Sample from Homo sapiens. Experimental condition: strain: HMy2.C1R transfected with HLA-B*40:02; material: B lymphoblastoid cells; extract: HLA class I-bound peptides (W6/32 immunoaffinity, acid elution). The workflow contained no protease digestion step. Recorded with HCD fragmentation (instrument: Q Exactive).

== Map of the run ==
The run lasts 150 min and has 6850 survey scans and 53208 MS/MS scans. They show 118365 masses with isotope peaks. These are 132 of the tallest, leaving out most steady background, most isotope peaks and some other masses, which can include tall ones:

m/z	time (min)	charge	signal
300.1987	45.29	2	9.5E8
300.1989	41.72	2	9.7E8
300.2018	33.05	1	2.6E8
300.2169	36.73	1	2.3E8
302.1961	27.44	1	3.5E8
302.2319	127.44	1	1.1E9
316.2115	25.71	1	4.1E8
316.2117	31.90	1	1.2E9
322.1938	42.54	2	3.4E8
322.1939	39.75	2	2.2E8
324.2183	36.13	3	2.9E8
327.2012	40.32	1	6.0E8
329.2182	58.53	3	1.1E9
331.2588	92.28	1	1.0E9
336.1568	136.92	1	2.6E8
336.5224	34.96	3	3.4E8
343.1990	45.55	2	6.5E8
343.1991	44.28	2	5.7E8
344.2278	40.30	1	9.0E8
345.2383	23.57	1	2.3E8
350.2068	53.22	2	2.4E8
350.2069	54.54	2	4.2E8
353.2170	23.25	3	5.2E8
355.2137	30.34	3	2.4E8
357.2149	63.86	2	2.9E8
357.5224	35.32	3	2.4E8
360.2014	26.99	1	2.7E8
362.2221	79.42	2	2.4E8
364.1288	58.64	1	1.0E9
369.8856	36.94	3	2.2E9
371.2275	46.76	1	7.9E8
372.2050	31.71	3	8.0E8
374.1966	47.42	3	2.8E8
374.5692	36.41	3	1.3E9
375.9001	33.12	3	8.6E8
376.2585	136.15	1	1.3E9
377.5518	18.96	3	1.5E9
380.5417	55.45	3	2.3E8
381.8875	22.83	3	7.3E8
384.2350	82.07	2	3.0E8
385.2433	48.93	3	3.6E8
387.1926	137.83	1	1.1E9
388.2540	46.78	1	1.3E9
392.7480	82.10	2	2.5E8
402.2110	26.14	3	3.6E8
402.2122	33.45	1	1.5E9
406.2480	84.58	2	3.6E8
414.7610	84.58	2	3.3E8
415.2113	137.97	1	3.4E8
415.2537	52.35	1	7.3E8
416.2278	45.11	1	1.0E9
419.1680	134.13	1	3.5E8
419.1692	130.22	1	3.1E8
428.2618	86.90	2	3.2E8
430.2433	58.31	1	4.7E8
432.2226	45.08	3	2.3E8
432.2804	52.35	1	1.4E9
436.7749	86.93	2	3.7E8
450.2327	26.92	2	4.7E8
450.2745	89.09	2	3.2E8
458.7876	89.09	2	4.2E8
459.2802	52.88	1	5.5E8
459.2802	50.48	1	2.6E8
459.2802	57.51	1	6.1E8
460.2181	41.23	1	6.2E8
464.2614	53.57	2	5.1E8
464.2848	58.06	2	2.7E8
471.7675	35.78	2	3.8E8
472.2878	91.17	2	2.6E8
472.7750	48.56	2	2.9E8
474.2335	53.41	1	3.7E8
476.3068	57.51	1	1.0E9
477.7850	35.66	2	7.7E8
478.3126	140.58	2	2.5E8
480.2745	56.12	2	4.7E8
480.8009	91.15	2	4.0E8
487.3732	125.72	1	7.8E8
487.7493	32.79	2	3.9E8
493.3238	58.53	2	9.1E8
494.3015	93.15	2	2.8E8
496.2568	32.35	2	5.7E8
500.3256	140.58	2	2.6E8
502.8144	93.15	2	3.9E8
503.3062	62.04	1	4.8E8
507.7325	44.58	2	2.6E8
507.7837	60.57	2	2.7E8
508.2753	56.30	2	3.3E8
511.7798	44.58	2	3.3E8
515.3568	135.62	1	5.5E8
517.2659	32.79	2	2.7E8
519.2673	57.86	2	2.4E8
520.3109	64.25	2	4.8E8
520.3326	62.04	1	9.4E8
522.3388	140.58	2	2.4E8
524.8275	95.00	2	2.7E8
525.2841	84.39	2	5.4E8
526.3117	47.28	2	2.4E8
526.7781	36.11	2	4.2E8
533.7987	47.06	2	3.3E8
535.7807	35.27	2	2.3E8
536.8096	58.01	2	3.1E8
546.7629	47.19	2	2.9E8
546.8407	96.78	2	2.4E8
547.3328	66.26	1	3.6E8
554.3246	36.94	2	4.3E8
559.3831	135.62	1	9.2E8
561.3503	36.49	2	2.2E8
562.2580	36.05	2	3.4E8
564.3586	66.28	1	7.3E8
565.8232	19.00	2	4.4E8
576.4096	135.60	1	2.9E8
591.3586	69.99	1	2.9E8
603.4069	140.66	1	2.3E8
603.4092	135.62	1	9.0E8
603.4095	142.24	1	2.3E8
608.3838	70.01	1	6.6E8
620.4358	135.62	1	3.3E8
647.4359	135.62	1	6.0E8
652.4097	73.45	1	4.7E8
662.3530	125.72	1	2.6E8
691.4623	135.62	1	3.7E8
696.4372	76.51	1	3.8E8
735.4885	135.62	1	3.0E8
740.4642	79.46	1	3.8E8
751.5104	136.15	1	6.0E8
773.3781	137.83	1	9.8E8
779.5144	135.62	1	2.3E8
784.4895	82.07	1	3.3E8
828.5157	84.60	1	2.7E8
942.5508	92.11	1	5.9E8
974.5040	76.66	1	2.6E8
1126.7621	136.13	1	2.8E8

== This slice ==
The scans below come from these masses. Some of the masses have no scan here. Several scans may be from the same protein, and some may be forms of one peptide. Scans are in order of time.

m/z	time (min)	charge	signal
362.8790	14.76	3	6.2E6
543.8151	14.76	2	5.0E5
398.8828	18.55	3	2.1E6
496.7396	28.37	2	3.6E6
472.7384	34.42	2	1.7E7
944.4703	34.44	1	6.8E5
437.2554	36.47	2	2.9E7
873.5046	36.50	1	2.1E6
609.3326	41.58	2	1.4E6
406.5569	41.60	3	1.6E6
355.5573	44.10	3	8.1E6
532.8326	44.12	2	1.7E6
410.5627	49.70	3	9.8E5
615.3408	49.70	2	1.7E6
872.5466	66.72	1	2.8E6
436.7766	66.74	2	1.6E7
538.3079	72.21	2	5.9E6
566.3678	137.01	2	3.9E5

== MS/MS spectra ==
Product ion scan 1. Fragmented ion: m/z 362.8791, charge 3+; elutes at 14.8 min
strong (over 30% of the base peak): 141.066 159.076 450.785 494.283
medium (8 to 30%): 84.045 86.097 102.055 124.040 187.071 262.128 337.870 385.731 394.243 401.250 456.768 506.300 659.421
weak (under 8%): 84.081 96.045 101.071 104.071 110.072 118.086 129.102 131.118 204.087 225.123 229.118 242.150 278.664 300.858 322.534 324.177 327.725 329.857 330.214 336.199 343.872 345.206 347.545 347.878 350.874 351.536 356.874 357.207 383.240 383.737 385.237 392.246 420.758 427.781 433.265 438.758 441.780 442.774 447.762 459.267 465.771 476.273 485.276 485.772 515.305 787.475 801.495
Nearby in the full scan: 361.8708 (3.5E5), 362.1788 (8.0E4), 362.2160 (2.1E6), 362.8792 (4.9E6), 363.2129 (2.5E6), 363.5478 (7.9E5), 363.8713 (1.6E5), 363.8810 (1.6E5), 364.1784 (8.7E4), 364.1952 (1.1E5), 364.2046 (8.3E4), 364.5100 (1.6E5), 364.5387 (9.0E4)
Peaks accounted for: imm E-H2O = 84.045, imm K-NH3 = 84.081, imm L/I = 86.097, imm Q = 101.071, imm E = 102.055, y1 = 118.086, a2 = 159.076, b2 = 187.071, y2-H2O = 229.118, internal-LQ = 242.150, y7(3+) = 300.858, y5(2+) = 330.214, y8(3+) = 343.872, parent-H2O(3+) = 356.874, parent-NH3(3+) = 357.207, y6-H2O(2+) = 385.237, y6-NH3(2+) = 385.731, y6(2+) = 394.243, b7(2+) = 420.758, y7-H2O(2+) = 441.780, y7(2+) = 450.785, b8-H2O(2+) = 476.273, b8(2+) = 485.276, y8-H2O(2+) = 506.300, y8(2+) = 515.305, y5 = 659.421, y6 = 787.475
Possible peptides:
1) GELQKRKEV - high, 99%
Protein: RuvB-like 2 (RUVBL2, Q9Y230)

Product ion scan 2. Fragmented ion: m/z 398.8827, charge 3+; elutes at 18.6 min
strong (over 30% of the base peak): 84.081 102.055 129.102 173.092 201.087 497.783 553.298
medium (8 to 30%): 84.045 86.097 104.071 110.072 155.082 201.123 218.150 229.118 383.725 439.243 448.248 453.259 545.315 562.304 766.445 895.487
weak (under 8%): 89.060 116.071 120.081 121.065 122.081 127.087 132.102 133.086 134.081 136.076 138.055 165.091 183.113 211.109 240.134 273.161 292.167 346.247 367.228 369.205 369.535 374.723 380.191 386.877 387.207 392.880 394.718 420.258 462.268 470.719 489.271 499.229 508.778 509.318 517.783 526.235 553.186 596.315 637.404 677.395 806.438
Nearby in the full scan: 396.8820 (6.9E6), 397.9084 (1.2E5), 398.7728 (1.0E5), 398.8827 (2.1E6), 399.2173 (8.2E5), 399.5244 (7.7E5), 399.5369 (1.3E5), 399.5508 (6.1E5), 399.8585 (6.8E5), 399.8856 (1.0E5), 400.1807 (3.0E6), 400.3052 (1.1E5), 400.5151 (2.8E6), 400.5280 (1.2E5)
Peaks accounted for: imm E-H2O = 84.045, imm K-NH3 = 84.081, imm E = 102.055, imm Y = 136.076, a2 = 173.092, b2 = 201.087, y2-NH3 = 201.123, internal-EV-H2O = 211.109, y2 = 218.150, internal-EV = 229.118, internal-KY = 292.167, y3 = 346.247, y6-H2O(2+) = 374.723, y6(2+) = 383.725, parent-H2O(3+) = 392.880, internal-KYK = 420.258, y7-H2O(2+) = 439.243, y7(2+) = 448.248, y8-NH3(2+) = 489.271, y8(2+) = 497.783, b9(2+) = 553.298, y9(2+) = 562.304, y5 = 637.404, y6 = 766.445, y7 = 895.487
Possible peptides:
1) AEVEEKYKKA - high, 99%
Protein: Leucine-rich repeat flightless-interacting protein 1 (LRRFIP1, Q32MZ4)

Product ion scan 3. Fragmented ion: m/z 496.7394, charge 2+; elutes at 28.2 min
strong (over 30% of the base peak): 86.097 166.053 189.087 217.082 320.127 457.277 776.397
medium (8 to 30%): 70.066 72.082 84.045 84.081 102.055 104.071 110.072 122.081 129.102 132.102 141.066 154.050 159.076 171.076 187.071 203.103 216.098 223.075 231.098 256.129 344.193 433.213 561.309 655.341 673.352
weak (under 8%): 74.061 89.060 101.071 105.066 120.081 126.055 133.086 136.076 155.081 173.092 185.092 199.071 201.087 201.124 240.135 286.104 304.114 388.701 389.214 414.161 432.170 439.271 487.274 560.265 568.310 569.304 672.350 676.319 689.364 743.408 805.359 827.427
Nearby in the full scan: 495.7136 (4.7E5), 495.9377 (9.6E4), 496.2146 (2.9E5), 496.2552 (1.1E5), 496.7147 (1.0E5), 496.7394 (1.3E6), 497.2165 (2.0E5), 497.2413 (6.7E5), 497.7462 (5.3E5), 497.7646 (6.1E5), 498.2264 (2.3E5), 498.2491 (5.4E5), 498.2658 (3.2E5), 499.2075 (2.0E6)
Peaks accounted for: imm P = 70.066, imm E-H2O = 84.045, imm K-NH3 = 84.081, imm L/I = 86.097, imm Q = 101.071, imm E = 102.055, internal-PG = 155.081, y2-CH4SO = 159.076, y1 = 166.053, a2 = 189.087, b2-H2O = 199.071, internal-SQ = 216.098, b2 = 217.082, y2 = 223.075, y3-CH4SO = 256.129, b3-H2O = 286.104, b3 = 304.114, y3 = 320.127, internal-SQK = 344.193, y7(2+) = 388.701, b4-H2O = 414.161, b4 = 432.170, y4 = 433.213, internal-SQKI = 457.277, b5 = 560.265, y5 = 561.309, b6-H2O = 655.341, b6 = 673.352, y6 = 689.364, y7 = 776.397, b8 = 827.427
Possible peptides:
1) SESQKIPGM[Oxidation] - high, 99%
Protein: Mitotic checkpoint serine/threonine-protein kinase BUB1 beta (BUB1B, O60566)

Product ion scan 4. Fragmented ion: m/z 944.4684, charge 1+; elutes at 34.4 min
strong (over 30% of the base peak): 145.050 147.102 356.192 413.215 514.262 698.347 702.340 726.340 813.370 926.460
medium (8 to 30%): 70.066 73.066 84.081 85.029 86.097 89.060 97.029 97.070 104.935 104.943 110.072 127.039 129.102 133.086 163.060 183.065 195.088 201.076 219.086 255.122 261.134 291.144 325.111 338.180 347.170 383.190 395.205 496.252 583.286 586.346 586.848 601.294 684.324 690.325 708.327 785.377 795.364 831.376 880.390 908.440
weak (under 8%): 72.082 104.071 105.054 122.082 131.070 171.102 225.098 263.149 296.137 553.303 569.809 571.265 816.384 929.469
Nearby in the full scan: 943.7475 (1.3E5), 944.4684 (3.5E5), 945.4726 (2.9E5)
Peaks accounted for: imm L/I = 86.097, imm H = 110.072, internal-GH = 195.088, internal-HS = 225.098, internal-TGH = 296.137, y3-H2O = 338.180, y3 = 356.192, y4-H2O = 395.205, y4 = 413.215, y5-H2O = 496.252, y5 = 514.262, b6-H2O = 571.265, y6-H2O = 583.286, y6 = 601.294, y7-H2O = 684.324, a7 = 698.347, y7 = 702.340, b7-H2O = 708.327, b7 = 726.340, a8 = 785.377, b8-H2O = 795.364, b8 = 813.370, y8 = 831.376, parent-H2O = 926.460
Possible peptides:
1) LETSTGHSL - high, 99%
Protein: Leucine-rich repeat flightless-interacting protein 1 (LRRFIP1, Q32MZ4)

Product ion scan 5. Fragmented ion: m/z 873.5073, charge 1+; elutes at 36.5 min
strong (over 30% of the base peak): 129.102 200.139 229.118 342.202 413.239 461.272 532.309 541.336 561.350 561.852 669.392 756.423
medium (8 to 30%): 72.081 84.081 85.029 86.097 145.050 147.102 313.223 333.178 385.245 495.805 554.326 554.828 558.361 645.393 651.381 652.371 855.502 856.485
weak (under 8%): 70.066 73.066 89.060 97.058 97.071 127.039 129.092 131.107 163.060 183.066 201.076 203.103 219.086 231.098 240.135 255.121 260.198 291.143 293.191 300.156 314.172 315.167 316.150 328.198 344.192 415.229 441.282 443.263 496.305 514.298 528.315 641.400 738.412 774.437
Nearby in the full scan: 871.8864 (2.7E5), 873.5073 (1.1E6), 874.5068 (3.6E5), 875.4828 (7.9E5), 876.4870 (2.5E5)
Peaks accounted for: imm V = 72.081, imm K-NH3 = 84.081, imm L/I = 86.097, internal-AK = 200.139, b2 = 229.118, internal-IAK = 313.223, internal-EIA = 314.172, y3-H2O = 315.167, internal-AKQ = 328.198, y3 = 333.178, b3 = 342.202, internal-KQS = 344.192, a4 = 385.245, b4 = 413.239, internal-AKQS = 415.229, internal-IAKQ = 441.282, y4-H2O = 443.263, y4 = 461.272, y5-H2O = 514.298, y5 = 532.309, b5 = 541.336, a6 = 641.400, y6 = 645.393, b6-H2O = 651.381, b6-NH3 = 652.371, b6 = 669.392, b7-H2O = 738.412, b7 = 756.423, y7 = 774.437, parent-H2O = 855.502, parent-NH3 = 856.485
Possible peptides:
1) VEIAKQSV - high, 99%
Protein: S-phase kinase-associated protein 1 (SKP1, P63208)

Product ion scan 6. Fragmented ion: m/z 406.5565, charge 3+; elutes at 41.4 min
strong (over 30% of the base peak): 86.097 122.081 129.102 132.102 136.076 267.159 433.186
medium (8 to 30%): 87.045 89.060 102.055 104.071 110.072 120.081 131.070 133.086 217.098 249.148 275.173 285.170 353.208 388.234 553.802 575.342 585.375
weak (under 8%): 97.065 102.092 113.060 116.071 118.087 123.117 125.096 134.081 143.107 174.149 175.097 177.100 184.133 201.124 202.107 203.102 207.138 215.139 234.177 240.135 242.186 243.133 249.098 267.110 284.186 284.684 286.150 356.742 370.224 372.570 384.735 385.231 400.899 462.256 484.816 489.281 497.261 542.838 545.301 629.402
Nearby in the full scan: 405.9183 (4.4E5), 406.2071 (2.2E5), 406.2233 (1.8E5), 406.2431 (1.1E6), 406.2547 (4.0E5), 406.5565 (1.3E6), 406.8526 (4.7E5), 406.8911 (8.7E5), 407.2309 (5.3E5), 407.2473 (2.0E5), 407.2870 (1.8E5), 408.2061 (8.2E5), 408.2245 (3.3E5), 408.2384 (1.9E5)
Peaks accounted for: imm L/I = 86.097, imm E = 102.055, y1 = 118.087, b3(2+) = 217.098, b2 = 286.150, b3 = 433.186, y4 = 462.256, y5 = 575.342
Possible peptides:
1) REM[Oxidation]PLLKSEV - fairly high, 95%
Protein: Exosome complex component 10 (EXOSC10, Q01780)

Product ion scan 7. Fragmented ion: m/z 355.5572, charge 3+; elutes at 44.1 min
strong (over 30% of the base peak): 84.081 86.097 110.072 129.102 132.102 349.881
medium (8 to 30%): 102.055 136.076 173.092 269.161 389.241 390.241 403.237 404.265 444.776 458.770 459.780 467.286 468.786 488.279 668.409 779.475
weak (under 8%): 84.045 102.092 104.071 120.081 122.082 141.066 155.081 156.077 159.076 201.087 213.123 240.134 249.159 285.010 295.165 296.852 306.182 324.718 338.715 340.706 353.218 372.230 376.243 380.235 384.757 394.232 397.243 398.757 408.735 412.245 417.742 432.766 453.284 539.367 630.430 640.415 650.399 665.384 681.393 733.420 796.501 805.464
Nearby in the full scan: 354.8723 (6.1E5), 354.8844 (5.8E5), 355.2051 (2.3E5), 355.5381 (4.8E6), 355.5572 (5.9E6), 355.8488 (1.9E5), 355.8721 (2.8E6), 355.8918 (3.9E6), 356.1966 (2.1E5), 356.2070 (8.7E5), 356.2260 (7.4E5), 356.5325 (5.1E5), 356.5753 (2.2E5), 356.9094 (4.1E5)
Peaks accounted for: imm E-H2O = 84.045, imm K-NH3 = 84.081, imm L/I = 86.097, imm E = 102.055, imm H = 110.072, y1 = 132.102, internal-EA-CO = 173.092, internal-EA = 201.087, b2-H2O = 240.134, y2 = 269.161, b6-NH3(2+) = 340.706, parent-NH3(3+) = 349.881, b7-NH3(2+) = 390.241, b7(2+) = 398.757, y7(2+) = 404.265, b8-NH3(2+) = 458.770, y8-H2O(2+) = 459.780, b8(2+) = 467.286, y8(2+) = 468.786, b7-NH3 = 779.475, b7 = 796.501
Possible peptides:
1) KEAVRLVHL - high, 98%
Protein: U3 small nucleolar RNA-associated protein 18 homolog (UTP18, Q9Y5J1)

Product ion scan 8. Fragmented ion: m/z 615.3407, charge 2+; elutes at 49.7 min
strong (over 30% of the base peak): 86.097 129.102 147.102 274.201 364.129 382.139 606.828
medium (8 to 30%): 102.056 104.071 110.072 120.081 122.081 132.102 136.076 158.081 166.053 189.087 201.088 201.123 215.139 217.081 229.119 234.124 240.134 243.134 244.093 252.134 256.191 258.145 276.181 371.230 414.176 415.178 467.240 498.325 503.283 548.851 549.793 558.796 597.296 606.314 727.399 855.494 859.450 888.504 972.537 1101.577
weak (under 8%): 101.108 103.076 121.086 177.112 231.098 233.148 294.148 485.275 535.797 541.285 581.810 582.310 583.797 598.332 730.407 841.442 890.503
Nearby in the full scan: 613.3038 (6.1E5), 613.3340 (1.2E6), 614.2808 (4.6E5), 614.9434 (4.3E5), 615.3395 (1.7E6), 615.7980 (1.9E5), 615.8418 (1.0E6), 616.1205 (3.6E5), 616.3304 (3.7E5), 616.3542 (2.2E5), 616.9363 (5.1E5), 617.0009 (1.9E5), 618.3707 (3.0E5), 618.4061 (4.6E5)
Peaks accounted for: imm L/I = 86.097, a1 = 101.108, imm E = 102.056, y1 = 132.102, b2-H2O = 240.134, y2-H2O = 243.134, b2 = 258.145, b3 = 371.230, b8(2+) = 485.275, y4 = 503.283, b9-NH3(2+) = 541.285, b9(2+) = 549.793, parent-NH3(2+) = 606.828, b6 = 727.399, y6 = 730.407, y7-H2O = 841.442, b7 = 855.494, y7 = 859.450, y8 = 972.537, y9 = 1101.577
Possible peptides:
1) KEIENLKNEL - high, 99%
Protein: GRIP and coiled-coil domain-containing protein 2 (GCC2, Q8IWJ2)

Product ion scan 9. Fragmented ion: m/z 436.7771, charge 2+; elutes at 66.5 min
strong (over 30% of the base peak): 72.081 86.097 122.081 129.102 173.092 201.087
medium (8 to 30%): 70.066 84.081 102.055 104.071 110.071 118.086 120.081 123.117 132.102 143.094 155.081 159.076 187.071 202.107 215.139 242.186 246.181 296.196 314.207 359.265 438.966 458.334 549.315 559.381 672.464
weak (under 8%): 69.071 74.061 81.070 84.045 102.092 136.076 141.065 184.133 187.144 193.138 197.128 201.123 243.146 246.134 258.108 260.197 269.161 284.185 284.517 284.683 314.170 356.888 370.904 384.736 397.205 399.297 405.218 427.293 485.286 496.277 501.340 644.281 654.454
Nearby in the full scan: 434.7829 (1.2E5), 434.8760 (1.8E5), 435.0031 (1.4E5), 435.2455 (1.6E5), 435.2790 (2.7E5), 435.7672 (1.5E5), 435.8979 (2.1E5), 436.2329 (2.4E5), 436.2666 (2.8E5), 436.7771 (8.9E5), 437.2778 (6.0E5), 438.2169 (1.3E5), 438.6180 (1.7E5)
Peaks accounted for: imm V = 72.081, imm T = 74.061, imm E-H2O = 84.045, imm K-NH3 = 84.081, imm L/I = 86.097, imm E = 102.055, y1 = 118.086, a2 = 173.092, internal-LT-CO = 187.144, internal-LT-H2O = 197.128, b2 = 201.087, internal-TV = 201.123, internal-LT = 215.139, internal-IK = 242.186, y2 = 246.181, internal-LTV-H2O = 296.196, b3 = 314.170, internal-LTV = 314.207, y3 = 359.265, b4-H2O = 397.205, internal-LTVI = 427.293, y4 = 458.334, b5-H2O = 496.277, y5 = 559.381, y6-H2O = 654.454, y6 = 672.464
Possible peptides:
1) AELTVIKV - high, 99%
Protein: Mitotic checkpoint serine/threonine-protein kinase BUB1 beta (BUB1B, O60566)

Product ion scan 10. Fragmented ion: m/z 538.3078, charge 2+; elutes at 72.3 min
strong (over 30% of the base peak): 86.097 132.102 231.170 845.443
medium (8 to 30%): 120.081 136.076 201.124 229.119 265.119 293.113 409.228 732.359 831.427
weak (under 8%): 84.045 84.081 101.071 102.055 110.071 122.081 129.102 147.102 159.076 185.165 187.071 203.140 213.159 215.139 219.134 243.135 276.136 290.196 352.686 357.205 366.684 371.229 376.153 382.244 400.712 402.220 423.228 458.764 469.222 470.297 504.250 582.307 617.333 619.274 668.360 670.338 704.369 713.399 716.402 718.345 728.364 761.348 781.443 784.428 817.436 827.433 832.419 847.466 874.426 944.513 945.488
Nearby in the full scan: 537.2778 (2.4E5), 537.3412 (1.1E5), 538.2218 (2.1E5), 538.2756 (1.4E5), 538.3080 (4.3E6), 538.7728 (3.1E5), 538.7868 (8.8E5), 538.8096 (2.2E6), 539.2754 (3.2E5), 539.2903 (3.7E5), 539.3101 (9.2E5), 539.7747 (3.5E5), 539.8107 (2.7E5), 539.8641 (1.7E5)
Peaks accounted for: imm E-H2O = 84.045, imm K-NH3 = 84.081, imm L/I = 86.097, imm E = 102.055, y1 = 132.102, a2 = 201.124, y2-H2O = 213.159, b2 = 229.119, y2 = 231.170, internal-M[Oxidation]K = 276.136, b6(2+) = 366.684, b3 = 376.153, b7(2+) = 423.228, internal-KDII = 470.297, b4 = 504.250, b5 = 619.274, b6-CH4SO = 668.360, a6 = 704.369, b6 = 732.359, b7-CH4SO = 781.443, b7-H2O = 827.433, b7 = 845.443, b8 = 944.513
Possible peptides:
1) VEM[Oxidation]KDIIVL - high, 99%
Protein: Neutral amino acid transporter A (SLC1A4, P43007)

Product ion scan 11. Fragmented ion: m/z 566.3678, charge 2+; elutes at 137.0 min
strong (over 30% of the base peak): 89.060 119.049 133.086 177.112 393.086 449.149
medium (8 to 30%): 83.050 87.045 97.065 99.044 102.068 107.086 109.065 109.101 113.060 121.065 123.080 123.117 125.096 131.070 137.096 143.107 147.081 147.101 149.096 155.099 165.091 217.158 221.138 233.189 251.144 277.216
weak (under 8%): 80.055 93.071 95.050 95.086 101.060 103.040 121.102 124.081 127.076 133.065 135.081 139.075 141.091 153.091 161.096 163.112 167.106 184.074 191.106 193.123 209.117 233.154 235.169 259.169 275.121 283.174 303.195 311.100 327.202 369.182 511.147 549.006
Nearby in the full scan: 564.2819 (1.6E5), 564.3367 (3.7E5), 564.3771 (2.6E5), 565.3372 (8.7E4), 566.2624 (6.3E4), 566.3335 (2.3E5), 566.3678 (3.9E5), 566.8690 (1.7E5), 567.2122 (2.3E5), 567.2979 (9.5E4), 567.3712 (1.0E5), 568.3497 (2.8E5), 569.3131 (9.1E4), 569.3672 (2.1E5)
Peaks accounted for: none made
Possible peptides: not identified

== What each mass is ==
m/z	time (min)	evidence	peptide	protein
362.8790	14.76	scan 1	GELQKRKEV	RUVBL2
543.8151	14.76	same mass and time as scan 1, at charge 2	GELQKRKEV	RUVBL2
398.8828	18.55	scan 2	AEVEEKYKKA	LRRFIP1
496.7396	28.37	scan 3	SESQKIPGM[Oxidation]	BUB1B
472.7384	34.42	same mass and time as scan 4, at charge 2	LETSTGHSL	LRRFIP1
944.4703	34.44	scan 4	LETSTGHSL	LRRFIP1
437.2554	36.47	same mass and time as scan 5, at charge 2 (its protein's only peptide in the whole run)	VEIAKQSV	SKP1 (rests on one peptide)
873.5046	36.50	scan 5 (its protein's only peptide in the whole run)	VEIAKQSV	SKP1 (rests on one peptide)
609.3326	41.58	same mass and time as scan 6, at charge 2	REM[Oxidation]PLLKSEV	EXOSC10
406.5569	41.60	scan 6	REM[Oxidation]PLLKSEV	EXOSC10
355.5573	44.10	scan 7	KEAVRLVHL	UTP18
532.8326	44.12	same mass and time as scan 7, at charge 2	KEAVRLVHL	UTP18
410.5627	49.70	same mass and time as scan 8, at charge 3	KEIENLKNEL	GCC2
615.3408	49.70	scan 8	KEIENLKNEL	GCC2
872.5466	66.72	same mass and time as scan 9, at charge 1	AELTVIKV	BUB1B
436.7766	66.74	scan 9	AELTVIKV	BUB1B
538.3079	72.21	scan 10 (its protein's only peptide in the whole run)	VEM[Oxidation]KDIIVL	SLC1A4 (rests on one peptide)
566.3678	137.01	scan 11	no label	-

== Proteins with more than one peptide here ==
- Scans 2 and 4: 2 peptides of Leucine-rich repeat flightless-interacting protein 1 (LRRFIP1, Q32MZ4). These scans cover residues 165-174 and 464-472 of its 808 residues.
- Scans 3 and 9: 2 peptides of Mitotic checkpoint serine/threonine-protein kinase BUB1 beta (BUB1B, O60566). These scans cover residues 484-492 and 789-796 of its 1050 residues.